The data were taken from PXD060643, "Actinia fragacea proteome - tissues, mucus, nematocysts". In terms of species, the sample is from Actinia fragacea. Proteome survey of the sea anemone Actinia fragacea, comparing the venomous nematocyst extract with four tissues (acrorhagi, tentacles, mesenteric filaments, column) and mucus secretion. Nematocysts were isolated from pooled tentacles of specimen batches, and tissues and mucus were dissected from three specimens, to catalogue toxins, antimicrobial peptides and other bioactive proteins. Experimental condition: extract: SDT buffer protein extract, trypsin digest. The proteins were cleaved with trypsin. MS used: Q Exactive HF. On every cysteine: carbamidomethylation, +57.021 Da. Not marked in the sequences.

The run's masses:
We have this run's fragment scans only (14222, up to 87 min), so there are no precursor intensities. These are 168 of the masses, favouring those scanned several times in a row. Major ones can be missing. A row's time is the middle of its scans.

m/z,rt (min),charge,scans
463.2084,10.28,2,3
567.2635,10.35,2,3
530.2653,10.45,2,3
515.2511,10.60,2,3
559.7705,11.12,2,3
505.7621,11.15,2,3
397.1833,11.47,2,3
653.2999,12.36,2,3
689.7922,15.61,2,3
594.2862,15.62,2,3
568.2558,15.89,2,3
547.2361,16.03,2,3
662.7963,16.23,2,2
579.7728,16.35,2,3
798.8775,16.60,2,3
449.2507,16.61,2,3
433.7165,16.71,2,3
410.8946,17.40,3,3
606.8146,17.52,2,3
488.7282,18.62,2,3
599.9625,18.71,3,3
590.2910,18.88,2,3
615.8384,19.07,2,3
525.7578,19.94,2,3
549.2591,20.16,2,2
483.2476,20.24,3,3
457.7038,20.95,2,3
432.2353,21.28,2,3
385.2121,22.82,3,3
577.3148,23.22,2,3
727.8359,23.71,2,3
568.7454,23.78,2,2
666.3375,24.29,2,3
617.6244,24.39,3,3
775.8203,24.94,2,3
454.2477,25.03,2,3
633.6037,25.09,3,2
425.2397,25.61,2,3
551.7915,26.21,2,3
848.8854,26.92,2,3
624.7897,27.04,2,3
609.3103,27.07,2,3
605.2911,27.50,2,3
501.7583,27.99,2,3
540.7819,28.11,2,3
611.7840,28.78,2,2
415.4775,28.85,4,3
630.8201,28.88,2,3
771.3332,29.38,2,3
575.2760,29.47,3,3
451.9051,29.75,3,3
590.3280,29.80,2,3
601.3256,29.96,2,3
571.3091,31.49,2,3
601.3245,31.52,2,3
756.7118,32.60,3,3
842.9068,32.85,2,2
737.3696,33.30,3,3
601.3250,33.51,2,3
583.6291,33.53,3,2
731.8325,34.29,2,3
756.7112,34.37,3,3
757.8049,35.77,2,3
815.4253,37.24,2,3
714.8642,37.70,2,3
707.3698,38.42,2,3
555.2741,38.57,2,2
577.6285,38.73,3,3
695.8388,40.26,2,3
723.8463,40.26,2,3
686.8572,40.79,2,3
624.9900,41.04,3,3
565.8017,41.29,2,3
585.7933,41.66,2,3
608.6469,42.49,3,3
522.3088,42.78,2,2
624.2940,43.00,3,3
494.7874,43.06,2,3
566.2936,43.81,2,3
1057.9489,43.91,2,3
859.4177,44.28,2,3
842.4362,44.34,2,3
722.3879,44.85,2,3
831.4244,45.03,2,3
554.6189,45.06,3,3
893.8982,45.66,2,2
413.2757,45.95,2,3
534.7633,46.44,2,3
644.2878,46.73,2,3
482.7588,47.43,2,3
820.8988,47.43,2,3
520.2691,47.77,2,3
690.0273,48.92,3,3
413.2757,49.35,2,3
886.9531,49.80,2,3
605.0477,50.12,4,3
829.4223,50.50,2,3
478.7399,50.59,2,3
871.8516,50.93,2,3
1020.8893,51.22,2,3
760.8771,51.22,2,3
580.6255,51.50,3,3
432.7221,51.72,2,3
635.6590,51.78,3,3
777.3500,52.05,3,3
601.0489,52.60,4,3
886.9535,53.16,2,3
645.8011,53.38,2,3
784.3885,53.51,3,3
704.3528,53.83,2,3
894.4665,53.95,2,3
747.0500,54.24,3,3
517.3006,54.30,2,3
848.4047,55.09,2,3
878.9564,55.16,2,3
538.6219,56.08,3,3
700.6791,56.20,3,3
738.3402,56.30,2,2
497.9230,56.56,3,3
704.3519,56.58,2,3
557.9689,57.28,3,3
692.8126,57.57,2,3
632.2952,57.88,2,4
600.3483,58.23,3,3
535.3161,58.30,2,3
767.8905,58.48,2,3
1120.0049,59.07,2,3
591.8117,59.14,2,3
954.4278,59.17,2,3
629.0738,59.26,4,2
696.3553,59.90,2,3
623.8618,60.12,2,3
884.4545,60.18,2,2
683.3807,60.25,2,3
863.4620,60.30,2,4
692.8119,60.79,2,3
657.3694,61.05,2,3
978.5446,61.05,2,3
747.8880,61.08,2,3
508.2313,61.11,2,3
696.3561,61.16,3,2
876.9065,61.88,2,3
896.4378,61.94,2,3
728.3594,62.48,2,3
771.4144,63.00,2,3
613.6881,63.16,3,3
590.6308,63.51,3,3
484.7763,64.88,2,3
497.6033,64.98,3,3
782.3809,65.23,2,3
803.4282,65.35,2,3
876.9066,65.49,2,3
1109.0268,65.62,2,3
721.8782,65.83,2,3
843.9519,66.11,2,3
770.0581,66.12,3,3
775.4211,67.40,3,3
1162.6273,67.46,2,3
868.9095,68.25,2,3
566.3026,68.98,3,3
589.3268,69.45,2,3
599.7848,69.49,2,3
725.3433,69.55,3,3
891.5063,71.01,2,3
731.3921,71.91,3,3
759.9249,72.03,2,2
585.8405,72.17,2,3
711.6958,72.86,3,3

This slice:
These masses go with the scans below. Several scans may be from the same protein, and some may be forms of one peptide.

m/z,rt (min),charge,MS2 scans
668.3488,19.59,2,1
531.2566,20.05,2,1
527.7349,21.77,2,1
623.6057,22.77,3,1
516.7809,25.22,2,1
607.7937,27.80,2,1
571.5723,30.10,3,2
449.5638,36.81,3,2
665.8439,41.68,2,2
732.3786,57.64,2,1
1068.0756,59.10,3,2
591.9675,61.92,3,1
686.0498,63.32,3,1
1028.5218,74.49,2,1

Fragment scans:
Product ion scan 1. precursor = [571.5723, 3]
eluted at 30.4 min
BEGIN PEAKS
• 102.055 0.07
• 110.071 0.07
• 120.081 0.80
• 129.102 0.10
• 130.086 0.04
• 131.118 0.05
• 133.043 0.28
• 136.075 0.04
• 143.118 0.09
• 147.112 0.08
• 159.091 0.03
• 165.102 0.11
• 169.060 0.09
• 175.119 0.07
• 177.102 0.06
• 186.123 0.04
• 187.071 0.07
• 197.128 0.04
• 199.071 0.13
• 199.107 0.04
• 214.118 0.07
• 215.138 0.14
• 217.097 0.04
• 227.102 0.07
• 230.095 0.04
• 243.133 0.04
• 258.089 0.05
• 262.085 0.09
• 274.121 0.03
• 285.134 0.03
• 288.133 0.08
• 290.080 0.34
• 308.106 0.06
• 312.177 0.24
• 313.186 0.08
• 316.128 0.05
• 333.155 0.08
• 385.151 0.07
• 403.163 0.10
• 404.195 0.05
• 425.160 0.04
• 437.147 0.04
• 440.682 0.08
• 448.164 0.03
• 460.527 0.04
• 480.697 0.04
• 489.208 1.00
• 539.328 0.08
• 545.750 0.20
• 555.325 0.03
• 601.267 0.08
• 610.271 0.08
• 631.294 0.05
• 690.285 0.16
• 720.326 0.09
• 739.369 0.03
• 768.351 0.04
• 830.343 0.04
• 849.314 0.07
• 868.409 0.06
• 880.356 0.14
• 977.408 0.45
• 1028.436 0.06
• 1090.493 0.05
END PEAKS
Top candidate: EGFCELPCCRPCK (99%)
Source protein: Mucin-5AC-like (LOC116293413, A0A6P8HLS4, Actinia tenebrosa)
Matched peaks: {"a1": 102.055, "imm(F)": 120.081, "y1-H2O": 129.102, "y1-NH3": 130.086, "imm(C(cam))": 133.043, "y1": 147.112, "b2-H2O": 169.060, "b2": 187.071, "EL-CO internal": 215.138, "PC-CO internal": 230.095, "EL internal": 243.133, "PC internal": 258.089, "CE-CO internal": 262.085, "CE internal": 290.080, "FC internal": 308.106, "b3-H2O": 316.128, "CEL-H2O internal": 385.151, "CEL internal": 403.163, "y3": 404.195, "FCE internal": 437.147, "y6²⁺": 440.682, "y10³⁺": 460.527, "y7-NH3²⁺": 480.697, "y7²⁺": 489.208, "y8²⁺": 545.750, "y9-H2O²⁺": 601.267, "y9²⁺": 610.271, "y10²⁺": 690.285, "y5": 720.326, "y6": 880.356, "y7": 977.408, "y8": 1090.493}

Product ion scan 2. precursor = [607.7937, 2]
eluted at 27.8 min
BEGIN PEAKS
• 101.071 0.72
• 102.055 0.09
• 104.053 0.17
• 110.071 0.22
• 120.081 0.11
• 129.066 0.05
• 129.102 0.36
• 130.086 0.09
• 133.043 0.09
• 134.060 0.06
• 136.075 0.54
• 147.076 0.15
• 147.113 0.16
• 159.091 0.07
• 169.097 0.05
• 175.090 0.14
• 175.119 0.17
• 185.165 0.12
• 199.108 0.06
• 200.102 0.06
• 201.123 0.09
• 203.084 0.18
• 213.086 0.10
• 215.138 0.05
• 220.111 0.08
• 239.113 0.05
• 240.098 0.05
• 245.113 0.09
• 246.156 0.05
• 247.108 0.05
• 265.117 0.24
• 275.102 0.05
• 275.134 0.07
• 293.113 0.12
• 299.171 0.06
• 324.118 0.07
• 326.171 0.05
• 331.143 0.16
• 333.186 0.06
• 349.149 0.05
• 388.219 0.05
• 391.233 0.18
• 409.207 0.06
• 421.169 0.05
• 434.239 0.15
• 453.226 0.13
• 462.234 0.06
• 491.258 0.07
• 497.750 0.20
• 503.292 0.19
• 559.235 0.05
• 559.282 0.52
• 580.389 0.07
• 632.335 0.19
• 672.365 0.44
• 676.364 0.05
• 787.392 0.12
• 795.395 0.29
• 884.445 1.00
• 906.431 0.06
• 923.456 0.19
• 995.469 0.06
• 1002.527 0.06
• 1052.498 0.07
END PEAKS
Top candidate: MAQPDIPESAR (99%)
Source protein: EH domain-binding protein 1-like isoform X1 (LOC116292830, A0A6P8HTM4, Actinia tenebrosa)
Matched peaks: {"imm(Q)": 101.071, "imm(E)": 102.055, "imm(M)": 104.053, "a2": 175.090, "y1": 175.119, "b2": 203.084, "y2": 246.156, "PDI internal": 326.171, "b3": 331.143, "y3": 333.186, "y4": 462.234, "y9-H2O²⁺": 497.750, "y5": 559.282, "y6": 672.365, "y7": 787.392, "y8": 884.445, "y9-NH3": 995.469}

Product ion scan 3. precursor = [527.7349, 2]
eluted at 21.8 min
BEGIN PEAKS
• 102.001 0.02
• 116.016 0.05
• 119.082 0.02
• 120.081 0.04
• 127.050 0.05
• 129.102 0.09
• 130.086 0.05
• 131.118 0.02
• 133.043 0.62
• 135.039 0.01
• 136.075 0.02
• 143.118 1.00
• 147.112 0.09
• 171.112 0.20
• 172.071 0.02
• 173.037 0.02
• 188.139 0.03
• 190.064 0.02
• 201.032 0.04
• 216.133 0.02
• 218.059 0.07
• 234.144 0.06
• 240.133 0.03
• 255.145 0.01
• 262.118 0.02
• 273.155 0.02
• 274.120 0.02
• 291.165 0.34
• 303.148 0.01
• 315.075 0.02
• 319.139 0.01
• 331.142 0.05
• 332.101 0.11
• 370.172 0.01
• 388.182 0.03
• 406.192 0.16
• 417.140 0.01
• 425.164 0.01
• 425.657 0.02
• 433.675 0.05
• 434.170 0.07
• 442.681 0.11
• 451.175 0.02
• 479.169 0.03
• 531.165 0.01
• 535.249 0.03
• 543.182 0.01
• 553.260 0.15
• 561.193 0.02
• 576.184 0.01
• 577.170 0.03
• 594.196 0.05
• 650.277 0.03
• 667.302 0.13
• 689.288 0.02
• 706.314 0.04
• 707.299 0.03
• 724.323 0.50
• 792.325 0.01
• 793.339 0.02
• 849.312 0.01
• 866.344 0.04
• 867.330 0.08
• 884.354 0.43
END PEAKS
Top candidate: GLCGNFDGSK (99%)
Source protein: Mucin-5AC-like (LOC116293413, A0A6P8HLS4, Actinia tenebrosa)
Matched peaks: {"imm(F)": 120.081, "y1-H2O": 129.102, "y1-NH3": 130.086, "imm(C(cam))": 133.043, "a2": 143.118, "y1": 147.112, "b2": 171.112, "GN internal": 172.071, "CG-CO internal": 190.064, "y2-H2O": 216.133, "CG internal": 218.059, "y2": 234.144, "NF internal": 262.118, "y3-H2O": 273.155, "LC internal": 274.120, "y3": 291.165, "a3": 303.148, "GNF internal": 319.139, "b3": 331.142, "CGN internal": 332.101, "y4-H2O": 388.182, "y4": 406.192, "y8-H2O²⁺": 433.675, "y8-NH3²⁺": 434.170, "y8²⁺": 442.681, "CGNF internal": 479.169, "y5-H2O": 535.249, "y5": 553.260, "y6-NH3": 650.277, "y6": 667.302, "y7-H2O": 706.314, "y7-NH3": 707.299, "y7": 724.323, "y8-H2O": 866.344, "y8-NH3": 867.330, "y8": 884.354}

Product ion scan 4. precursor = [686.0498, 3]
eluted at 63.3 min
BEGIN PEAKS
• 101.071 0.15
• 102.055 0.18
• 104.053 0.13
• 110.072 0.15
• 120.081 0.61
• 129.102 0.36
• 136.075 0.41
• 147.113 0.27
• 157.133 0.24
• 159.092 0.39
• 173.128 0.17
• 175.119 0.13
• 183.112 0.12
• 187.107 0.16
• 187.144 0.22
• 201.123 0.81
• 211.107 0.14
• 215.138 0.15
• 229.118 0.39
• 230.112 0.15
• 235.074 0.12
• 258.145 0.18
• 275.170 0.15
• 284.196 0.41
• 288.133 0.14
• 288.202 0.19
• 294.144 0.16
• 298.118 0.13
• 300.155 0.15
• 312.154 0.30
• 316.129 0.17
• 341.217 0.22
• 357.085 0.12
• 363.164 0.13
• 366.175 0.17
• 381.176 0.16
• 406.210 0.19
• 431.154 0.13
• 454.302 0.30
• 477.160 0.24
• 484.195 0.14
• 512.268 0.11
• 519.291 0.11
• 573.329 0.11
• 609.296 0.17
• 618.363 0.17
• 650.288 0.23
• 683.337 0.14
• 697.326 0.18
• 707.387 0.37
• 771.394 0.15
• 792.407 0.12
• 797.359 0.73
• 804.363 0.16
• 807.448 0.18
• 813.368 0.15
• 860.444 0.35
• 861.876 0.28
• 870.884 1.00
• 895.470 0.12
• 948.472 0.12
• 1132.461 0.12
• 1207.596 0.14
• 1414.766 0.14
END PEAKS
Top candidate: EVTISLPKDNVEIVLMQK (90%)
Source protein: Mucin-5AC-like (LOC116293413, A0A6P8HLS4, Actinia tenebrosa)
Matched peaks: {"imm(Q)": 101.071, "a1": 102.055, "imm(M)": 104.053, "y1-H2O": 129.102, "y1": 147.113, "a2": 201.123, "b2-H2O": 211.107, "b2": 229.118, "y2-NH3": 258.145, "y2": 275.170, "b3-H2O": 312.154, "y3": 406.210, "b5-H2O": 512.268, "y4": 519.291, "y5": 618.363, "PKDNVE internal": 683.337, "y12²⁺": 707.387, "y14²⁺": 807.448}

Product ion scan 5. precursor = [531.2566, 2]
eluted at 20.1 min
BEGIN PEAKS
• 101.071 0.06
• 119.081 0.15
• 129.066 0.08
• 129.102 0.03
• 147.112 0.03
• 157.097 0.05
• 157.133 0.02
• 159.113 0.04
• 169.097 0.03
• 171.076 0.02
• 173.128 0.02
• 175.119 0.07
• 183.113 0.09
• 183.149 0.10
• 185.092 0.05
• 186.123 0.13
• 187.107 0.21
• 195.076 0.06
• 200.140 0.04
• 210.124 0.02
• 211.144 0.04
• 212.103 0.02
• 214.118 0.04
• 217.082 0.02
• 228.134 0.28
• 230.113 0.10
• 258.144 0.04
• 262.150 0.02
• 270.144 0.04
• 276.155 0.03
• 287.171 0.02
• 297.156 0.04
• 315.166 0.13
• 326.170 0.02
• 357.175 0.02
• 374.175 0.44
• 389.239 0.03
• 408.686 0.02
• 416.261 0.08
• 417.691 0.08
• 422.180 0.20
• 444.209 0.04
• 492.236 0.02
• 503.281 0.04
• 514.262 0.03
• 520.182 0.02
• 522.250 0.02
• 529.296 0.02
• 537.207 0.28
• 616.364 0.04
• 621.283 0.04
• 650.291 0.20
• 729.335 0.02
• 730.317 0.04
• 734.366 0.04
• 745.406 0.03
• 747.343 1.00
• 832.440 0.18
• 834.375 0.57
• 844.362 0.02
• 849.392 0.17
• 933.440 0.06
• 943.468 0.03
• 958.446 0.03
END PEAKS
Top candidate: GAVSPIDCSR (99%)
Source protein: Mucin-5AC-like (LOC116293413, A0A6P8HLS4, Actinia tenebrosa)
Matched peaks: {"a2": 101.071, "b2": 129.066, "SP-CO internal": 157.097, "VS-CO internal": 159.113, "VS-H2O internal": 169.097, "y1": 175.119, "PI-CO internal": 183.149, "SP internal": 185.092, "VS internal": 187.107, "a3": 200.140, "b3-H2O": 210.124, "PI internal": 211.144, "b3": 228.134, "AVS internal": 258.144, "y2": 262.150, "a4": 287.171, "b4-H2O": 297.156, "b4": 315.166, "PID internal": 326.170, "y6²⁺": 374.175, "y7-H2O²⁺": 408.686, "y7²⁺": 417.691, "y3": 422.180, "y4-NH3": 520.182, "p-H2O²⁺": 522.250, "y4": 537.207, "y5": 650.291, "y6-H2O": 729.335, "y6-NH3": 730.317, "y6": 747.343, "y7": 834.375, "y8": 933.440}

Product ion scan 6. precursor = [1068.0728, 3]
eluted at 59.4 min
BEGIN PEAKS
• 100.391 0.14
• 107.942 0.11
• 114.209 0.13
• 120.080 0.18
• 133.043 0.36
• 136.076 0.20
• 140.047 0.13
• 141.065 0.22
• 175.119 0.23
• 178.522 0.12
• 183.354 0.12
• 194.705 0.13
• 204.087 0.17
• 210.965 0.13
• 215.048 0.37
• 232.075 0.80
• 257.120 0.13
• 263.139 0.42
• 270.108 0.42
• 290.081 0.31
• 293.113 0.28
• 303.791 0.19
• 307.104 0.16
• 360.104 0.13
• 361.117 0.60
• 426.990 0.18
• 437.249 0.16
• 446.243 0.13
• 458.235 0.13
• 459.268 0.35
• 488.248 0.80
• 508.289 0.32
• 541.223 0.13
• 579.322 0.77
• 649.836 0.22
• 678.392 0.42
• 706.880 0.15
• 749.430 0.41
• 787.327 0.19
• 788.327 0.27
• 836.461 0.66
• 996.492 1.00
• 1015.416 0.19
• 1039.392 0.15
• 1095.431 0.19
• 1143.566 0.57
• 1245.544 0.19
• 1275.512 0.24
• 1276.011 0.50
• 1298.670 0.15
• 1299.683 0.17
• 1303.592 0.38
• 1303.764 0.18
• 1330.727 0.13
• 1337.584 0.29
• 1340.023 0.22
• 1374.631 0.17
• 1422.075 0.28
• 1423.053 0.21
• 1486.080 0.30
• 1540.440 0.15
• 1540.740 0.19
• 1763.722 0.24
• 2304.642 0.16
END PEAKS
Top candidate: ACEYESCLCHEGGDCACFCSAVAAYVR (90%)
Source protein: Mucin-5AC-like (LOC116293413, A0A6P8HLS4, Actinia tenebrosa)
Matched peaks: {"imm(F)": 120.080, "imm(C(cam))": 133.043, "imm(Y)": 136.076, "y1": 175.119, "b2": 232.075, "YV internal": 263.139, "CE internal": 290.081, "EY internal": 293.113, "b3": 361.117, "y3": 437.249, "y4": 508.289, "y5": 579.322, "y6": 678.392, "y7": 749.430, "y8": 836.461, "y9": 996.492, "y18²⁺": 1015.416, "y19²⁺": 1095.431, "y10": 1143.566, "y22²⁺": 1275.512, "y22²⁺ 13C": 1276.011, "y11": 1303.592, "y23²⁺": 1340.023, "y12": 1374.631, "y25²⁺": 1486.080, "y16": 1763.722}

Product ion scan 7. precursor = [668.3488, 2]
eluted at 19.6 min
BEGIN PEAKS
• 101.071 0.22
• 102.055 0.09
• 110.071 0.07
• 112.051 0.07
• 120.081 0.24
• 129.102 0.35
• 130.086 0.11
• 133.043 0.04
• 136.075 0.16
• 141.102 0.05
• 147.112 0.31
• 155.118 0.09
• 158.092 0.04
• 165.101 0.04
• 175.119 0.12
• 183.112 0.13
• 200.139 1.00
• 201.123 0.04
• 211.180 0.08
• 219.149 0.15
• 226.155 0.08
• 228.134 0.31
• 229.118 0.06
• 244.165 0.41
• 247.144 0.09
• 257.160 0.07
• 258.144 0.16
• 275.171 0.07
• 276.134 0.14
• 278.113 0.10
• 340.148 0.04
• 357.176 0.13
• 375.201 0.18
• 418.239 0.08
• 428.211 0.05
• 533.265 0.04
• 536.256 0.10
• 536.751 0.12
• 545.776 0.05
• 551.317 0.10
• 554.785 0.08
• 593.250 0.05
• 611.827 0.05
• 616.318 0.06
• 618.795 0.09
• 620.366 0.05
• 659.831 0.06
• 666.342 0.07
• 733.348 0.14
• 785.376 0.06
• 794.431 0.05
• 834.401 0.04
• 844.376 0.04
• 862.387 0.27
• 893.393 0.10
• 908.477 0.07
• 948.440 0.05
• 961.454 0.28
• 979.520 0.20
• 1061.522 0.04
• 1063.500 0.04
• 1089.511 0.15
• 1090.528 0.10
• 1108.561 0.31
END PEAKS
Top candidate: NIEANKDYLQK (99%)
Source protein: Prefoldin subunit 1-like (LOC116288564, A0A6P8H4F3, Actinia tenebrosa)
Matched peaks: {"imm(Q)": 101.071, "imm(E)": 102.055, "y1-H2O": 129.102, "y1-NH3": 130.086, "imm(Y)": 136.075, "y1": 147.112, "a2": 200.139, "b2": 228.134, "y2-H2O": 257.160, "y2-NH3": 258.144, "y2": 275.171, "b3-NH3": 340.148, "b3": 357.176, "b4": 428.211, "y9-H2O²⁺": 545.776, "y4": 551.317, "y9²⁺": 554.785, "p-NH3²⁺": 659.831, "y5": 666.342, "b7": 785.376, "y6": 794.431, "y7": 908.477, "b8": 948.440, "y8": 979.520, "b9": 1061.522, "y9": 1108.561}

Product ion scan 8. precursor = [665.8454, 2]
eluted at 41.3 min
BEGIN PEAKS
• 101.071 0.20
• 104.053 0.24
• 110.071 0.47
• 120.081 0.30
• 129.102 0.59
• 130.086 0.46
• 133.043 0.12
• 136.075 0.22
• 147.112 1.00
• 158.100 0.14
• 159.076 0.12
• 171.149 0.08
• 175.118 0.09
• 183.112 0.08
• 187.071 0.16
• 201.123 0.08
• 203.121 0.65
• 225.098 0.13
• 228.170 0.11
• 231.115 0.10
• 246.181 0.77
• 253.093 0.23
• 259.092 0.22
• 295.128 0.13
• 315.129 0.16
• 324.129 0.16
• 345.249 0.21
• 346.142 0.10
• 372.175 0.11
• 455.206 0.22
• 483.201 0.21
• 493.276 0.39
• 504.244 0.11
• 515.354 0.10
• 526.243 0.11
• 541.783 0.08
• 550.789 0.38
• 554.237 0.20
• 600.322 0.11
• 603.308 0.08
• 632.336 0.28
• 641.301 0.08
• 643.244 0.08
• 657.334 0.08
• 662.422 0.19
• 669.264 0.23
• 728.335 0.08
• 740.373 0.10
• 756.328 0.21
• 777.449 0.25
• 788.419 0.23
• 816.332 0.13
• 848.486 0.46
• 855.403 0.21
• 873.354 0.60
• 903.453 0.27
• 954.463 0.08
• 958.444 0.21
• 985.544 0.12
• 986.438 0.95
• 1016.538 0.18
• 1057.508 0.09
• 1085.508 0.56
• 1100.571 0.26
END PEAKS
Top candidate: MVDHADFGLVVK (99%)
Source protein: Mucin-5AC-like (LOC116293413, A0A6P8HLS4, Actinia tenebrosa)
Matched peaks: {"imm(M)": 104.053, "imm(H)": 110.071, "imm(F)": 120.081, "y1-H2O": 129.102, "y1-NH3": 130.086, "y1": 147.112, "AD-CO internal": 159.076, "AD internal": 187.071, "a2": 203.121, "DH-CO internal": 225.098, "y2-H2O": 228.170, "b2": 231.115, "y2": 246.181, "DH internal": 253.093, "DHA internal": 324.129, "y3": 345.249, "b3": 346.142, "a4": 455.206, "b4": 483.201, "y9²⁺": 493.276, "y5": 515.354, "a5": 526.243, "y10-H2O²⁺": 541.783, "y10²⁺": 550.789, "b5": 554.237, "y11²⁺": 600.322, "p-NH3²⁺": 657.334, "y6": 662.422, "b6": 669.264, "y7": 777.449, "b7": 816.332, "y8": 848.486, "b8": 873.354, "a9": 958.444, "y9": 985.544, "b9": 986.438, "a10": 1057.508, "b10": 1085.508, "y10": 1100.571}

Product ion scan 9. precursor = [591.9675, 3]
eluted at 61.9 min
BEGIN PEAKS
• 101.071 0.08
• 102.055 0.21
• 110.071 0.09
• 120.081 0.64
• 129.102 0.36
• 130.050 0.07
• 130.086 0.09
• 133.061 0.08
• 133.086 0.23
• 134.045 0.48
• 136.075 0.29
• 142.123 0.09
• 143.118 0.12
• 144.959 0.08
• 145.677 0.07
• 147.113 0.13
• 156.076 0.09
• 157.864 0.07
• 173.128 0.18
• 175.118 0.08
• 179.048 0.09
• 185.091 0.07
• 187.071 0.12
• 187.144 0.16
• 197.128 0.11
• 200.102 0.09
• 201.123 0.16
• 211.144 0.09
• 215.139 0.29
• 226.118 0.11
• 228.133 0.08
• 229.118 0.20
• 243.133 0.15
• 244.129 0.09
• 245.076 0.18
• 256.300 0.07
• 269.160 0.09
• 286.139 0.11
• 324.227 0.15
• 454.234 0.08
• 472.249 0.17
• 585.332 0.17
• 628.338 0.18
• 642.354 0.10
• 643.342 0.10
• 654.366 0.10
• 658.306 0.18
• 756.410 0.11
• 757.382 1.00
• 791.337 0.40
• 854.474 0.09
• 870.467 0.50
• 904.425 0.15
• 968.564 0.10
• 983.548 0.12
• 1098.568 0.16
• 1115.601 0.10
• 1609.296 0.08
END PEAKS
Top candidate: VRDTIGDLLDKVEGED (99%)
Source protein: Transcriptional activator protein Pur-beta-like isoform X1 (LOC116306205, A0A6P8IY80, Actinia tenebrosa)
Matched peaks: {"imm(E)": 102.055, "b2-NH3²⁺": 120.081, "y1": 134.045, "EG internal": 187.071, "TI-CO internal": 187.144, "TI-H2O internal": 197.128, "DL-CO internal": 201.123, "TI internal": 215.139, "DL internal": 229.118, "DK internal": 244.129, "y2-H2O": 245.076, "IGD internal": 286.139, "b4-H2O": 454.234, "b4": 472.249, "b5": 585.332, "b6": 642.354, "b12-H2O²⁺": 654.366, "y6-H2O": 658.306, "b14²⁺": 756.410, "b7": 757.382, "y7": 791.337, "b8": 870.467, "y8": 904.425, "b9": 983.548, "b10": 1098.568}

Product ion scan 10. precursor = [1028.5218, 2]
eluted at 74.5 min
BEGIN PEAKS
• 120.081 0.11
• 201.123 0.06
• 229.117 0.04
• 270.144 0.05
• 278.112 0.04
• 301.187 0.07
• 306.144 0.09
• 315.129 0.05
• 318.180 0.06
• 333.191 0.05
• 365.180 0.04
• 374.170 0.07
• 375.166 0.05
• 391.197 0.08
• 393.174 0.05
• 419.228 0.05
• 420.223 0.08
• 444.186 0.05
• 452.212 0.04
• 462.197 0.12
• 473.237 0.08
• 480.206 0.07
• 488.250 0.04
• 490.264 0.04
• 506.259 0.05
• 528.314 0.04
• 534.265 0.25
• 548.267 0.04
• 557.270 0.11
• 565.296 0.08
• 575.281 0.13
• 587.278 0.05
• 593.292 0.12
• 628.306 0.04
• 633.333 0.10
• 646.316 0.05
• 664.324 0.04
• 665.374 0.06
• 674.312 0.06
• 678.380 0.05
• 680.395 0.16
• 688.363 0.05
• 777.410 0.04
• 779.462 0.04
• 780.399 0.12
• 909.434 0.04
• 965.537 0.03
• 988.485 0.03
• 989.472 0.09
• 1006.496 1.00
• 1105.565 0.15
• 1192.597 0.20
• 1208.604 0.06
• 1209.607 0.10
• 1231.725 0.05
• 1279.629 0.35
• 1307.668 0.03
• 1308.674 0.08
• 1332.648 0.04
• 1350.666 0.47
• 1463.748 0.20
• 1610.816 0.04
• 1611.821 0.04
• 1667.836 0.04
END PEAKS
Top candidate: LSSTGFIASSVPEFVNSWK (99%)
Source protein: Mucin-5AC-like (LOC116293413, A0A6P8HLS4, Actinia tenebrosa)
Matched peaks: {"imm(F)": 120.081, "b2": 201.123, "b3-H2O": 270.144, "TGF internal": 306.144, "GFI internal": 318.180, "y2": 333.191, "PEF internal": 374.170, "STGF internal": 393.174, "TGFI internal": 419.228, "y3": 420.223, "VPEF internal": 473.237, "y4": 534.265, "a6": 565.296, "b6-H2O": 575.281, "PEFVN internal": 587.278, "b6": 593.292, "y5": 633.333, "PEFVNS internal": 674.312, "b7-H2O": 688.363, "b8": 777.410, "y6": 780.399, "y8-H2O": 988.485, "y8-NH3": 989.472, "y8": 1006.496, "y9": 1105.565, "y10": 1192.597, "y11": 1279.629, "y12-H2O": 1332.648, "y12": 1350.666, "y13": 1463.748, "y14": 1610.816, "y14 13C": 1611.821, "y15": 1667.836}

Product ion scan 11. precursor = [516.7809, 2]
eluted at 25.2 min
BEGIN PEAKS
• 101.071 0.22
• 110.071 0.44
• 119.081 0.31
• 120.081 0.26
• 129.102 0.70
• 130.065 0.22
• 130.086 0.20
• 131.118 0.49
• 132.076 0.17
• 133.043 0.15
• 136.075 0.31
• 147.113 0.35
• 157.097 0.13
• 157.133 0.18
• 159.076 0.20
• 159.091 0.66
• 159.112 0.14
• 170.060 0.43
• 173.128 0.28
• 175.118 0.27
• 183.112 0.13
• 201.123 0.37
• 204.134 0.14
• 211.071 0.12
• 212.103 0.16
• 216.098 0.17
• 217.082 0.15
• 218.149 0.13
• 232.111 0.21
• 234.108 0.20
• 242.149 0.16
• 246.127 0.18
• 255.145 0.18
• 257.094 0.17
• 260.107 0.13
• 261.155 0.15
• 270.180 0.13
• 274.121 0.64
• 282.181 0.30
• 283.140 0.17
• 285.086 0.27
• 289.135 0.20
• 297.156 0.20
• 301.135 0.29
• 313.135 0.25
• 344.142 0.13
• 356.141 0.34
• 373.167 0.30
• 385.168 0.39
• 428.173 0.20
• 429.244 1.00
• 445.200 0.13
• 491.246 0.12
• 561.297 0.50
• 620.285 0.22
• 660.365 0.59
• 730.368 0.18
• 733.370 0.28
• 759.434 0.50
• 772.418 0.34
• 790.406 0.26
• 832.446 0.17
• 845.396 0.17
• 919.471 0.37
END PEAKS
Top candidate: LCVVGSGGVGK (98%)
Source protein: Ras-like protein rasG (LOC116291898, A0A6P8HJE7, Actinia tenebrosa)
Matched peaks: {"y1-H2O": 129.102, "y1-NH3": 130.086, "imm(C(cam))": 133.043, "y1": 147.113, "y2": 204.134, "a2": 246.127, "b2": 274.121, "y7": 561.297, "y8": 660.365, "y9": 759.434, "y10": 919.471}

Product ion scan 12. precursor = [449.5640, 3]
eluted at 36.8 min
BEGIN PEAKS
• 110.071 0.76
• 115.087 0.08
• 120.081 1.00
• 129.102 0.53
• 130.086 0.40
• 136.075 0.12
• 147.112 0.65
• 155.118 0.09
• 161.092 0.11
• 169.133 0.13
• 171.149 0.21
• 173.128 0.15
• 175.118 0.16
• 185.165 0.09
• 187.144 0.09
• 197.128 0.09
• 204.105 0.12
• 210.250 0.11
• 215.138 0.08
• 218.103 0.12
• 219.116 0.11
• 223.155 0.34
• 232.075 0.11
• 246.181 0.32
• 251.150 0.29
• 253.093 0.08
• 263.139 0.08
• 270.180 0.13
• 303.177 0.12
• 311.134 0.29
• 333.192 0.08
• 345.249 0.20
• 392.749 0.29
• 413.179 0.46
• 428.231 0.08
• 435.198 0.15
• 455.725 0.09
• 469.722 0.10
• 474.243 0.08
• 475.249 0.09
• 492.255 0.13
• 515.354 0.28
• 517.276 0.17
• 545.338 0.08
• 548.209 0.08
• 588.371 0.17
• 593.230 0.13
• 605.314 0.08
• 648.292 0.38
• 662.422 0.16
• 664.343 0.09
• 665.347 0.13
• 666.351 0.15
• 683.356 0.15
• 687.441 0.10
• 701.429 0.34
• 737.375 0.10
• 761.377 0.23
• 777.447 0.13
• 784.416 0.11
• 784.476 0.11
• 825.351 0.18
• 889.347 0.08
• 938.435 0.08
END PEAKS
Compared with scan 8, the neutral mass is about 15.99 Da heavier. Shared peaks include that scan's y1, y2, y3, y5, y6 and y7. Moved by the same mass: that scan's b8 to 889.347.
Top candidate: M[+15.9949]VDHADFGLVVK (99%)
Source protein: Mucin-5AC-like (LOC116293413, A0A6P8HLS4, Actinia tenebrosa)
Matched peaks: {"imm(H)": 110.071, "imm(F)": 120.081, "y1-H2O": 129.102, "y1-NH3": 130.086, "y1": 147.112, "y3²⁺": 173.128, "a2": 219.116, "y2": 246.181, "GLV internal": 270.180, "y3": 345.249, "p-CH4SO³⁺": 428.231, "b4-CH4SO": 435.198, "y5": 515.354, "y6": 662.422, "y7": 777.447, "b8-CH4SO": 825.351, "b8": 889.347, "b9-CH4SO": 938.435}

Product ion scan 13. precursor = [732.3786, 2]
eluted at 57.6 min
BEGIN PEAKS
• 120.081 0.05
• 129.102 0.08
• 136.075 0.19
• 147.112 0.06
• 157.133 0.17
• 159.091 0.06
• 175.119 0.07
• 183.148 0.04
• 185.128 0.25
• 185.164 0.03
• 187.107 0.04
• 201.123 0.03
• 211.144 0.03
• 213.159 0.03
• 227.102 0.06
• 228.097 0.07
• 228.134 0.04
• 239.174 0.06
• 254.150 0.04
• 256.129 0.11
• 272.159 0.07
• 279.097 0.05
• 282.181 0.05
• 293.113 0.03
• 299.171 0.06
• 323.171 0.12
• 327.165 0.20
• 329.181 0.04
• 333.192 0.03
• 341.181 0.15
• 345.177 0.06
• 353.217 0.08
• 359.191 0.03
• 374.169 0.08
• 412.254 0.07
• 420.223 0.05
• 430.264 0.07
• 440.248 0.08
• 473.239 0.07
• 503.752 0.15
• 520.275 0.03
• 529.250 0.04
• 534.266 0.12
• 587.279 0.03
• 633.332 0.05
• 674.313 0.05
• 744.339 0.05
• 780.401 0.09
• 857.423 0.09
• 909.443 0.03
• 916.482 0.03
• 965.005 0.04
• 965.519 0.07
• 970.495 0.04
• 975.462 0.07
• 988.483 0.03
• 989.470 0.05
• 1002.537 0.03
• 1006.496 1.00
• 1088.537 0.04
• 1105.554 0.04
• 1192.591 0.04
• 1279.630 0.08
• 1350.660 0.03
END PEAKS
Relative to scan 10, the neutral mass is about 592.29 Da lighter. Recurring here: scan 10's y4, y5, y6, y8, y9, y10, y11 and y12. Shifted by that mass: that scan's b8 to 185.128 (b2 here).
Top candidate: IASSVPEFVNSWK (99%)
Source protein: Mucin-5AC-like (LOC116293413, A0A6P8HLS4, Actinia tenebrosa)
Matched peaks: {"imm(F)": 120.081, "y1-H2O": 129.102, "y1": 147.112, "a2": 157.133, "imm(W)": 159.091, "b2": 185.128, "SV internal": 187.107, "PE internal": 227.102, "b3-H2O": 254.150, "b3": 272.159, "y2": 333.192, "b4-H2O": 341.181, "ASSV internal": 345.177, "b4": 359.191, "PEF internal": 374.169, "y3": 420.223, "b5-H2O": 440.248, "VPEF internal": 473.239, "y8²⁺": 503.752, "y4": 534.266, "PEFVN internal": 587.279, "y5": 633.332, "PEFVNS internal": 674.313, "y6": 780.401, "y7": 909.443, "y8-H2O": 988.483, "y8-NH3": 989.470, "y8": 1006.496, "y9-NH3": 1088.537, "y9": 1105.554, "y10": 1192.591, "y11": 1279.630, "y12": 1350.660}

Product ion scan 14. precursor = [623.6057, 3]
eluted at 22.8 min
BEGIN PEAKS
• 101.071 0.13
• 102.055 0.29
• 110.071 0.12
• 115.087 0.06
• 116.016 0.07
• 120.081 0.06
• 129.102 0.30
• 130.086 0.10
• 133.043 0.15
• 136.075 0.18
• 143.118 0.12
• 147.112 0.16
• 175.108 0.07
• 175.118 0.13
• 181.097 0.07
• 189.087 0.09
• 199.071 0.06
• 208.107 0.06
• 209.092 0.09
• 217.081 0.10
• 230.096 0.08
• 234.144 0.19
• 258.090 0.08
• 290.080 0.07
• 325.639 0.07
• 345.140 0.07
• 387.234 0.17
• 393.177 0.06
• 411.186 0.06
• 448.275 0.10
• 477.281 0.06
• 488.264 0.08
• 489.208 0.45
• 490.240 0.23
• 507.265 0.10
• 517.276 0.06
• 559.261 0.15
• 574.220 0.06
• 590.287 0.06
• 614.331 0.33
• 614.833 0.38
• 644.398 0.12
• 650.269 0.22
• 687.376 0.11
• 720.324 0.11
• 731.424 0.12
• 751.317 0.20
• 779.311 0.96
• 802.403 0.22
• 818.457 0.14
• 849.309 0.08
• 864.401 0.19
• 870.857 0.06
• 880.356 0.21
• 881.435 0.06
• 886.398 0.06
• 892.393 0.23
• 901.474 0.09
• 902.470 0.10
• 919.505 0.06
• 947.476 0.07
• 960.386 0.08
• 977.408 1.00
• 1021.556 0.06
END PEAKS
Against scan 1, the neutral mass is about 156.10 Da heavier. The peaks in common include scan 1's y1, y5, y6, y7 and y7²⁺.
Top candidate: REGFCELPCCRPCK (99%)
Source protein: Mucin-5AC-like (LOC116293413, A0A6P8HLS4, Actinia tenebrosa)
Matched peaks: {"imm(E)": 102.055, "imm(F)": 120.081, "y1-H2O": 129.102, "y1-NH3": 130.086, "imm(C(cam))": 133.043, "y1": 147.112, "b5²⁺": 325.639, "y7²⁺": 489.208, "b4": 490.240, "PCCR internal": 574.220, "b5": 650.269, "y5": 720.324, "a6": 751.317, "b6": 779.311, "a7": 864.401, "y6": 880.356, "b7": 892.393, "y7-NH3": 960.386, "y7": 977.408}
Further peaks fit a co-eluting peptide: QPTTSSPVTISK [z=2] - y2 234.144, y4 448.275, y6 644.398, y7 731.424, y8 818.457, y9 919.505

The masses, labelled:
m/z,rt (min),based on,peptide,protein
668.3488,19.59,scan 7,NIEANKDYLQK,Prefoldin subunit 1-like (A0A6P8H4F3)
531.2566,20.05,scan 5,GAVSPIDCSR,Mucin-5AC-like (A0A6P8HLS4)
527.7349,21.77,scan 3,GLCGNFDGSK,Mucin-5AC-like (A0A6P8HLS4)
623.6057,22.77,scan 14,REGFCELPCCRPCK,Mucin-5AC-like (A0A6P8HLS4)
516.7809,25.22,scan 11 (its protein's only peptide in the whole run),LCVVGSGGVGK,Ras-like protein rasG (A0A6P8HJE7) (rests on one peptide)
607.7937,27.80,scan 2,MAQPDIPESAR,EH domain-binding protein 1-like isoform X1 (A0A6P8HTM4)
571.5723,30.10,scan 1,EGFCELPCCRPCK,Mucin-5AC-like (A0A6P8HLS4)
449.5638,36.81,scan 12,M[+15.9949]VDHADFGLVVK,Mucin-5AC-like (A0A6P8HLS4)
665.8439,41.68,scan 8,MVDHADFGLVVK,Mucin-5AC-like (A0A6P8HLS4)
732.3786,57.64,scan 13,IASSVPEFVNSWK,Mucin-5AC-like (A0A6P8HLS4)
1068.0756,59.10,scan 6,ACEYESCLCHEGGDCACFCSAVAAYVR,Mucin-5AC-like (A0A6P8HLS4)
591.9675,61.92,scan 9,VRDTIGDLLDKVEGED,Transcriptional activator protein Pur-beta-like isoform X1 (A0A6P8IY80)
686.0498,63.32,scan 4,EVTISLPKDNVEIVLMQK,Mucin-5AC-like (A0A6P8HLS4)
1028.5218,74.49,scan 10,LSSTGFIASSVPEFVNSWK,Mucin-5AC-like (A0A6P8HLS4)

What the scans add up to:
- Scans 1, 3, 4, 5, 6, 8, 10, 12, 13 and 14: 9 peptides of Mucin-5AC-like (LOC116293413, A0A6P8HLS4, Actinia tenebrosa). These scans cover residues 1361-1370, 1419-1430, 1445-1462, 1543-1552, 1557-1575, 1627-1653 and 1666-1679 of its 1848 residues.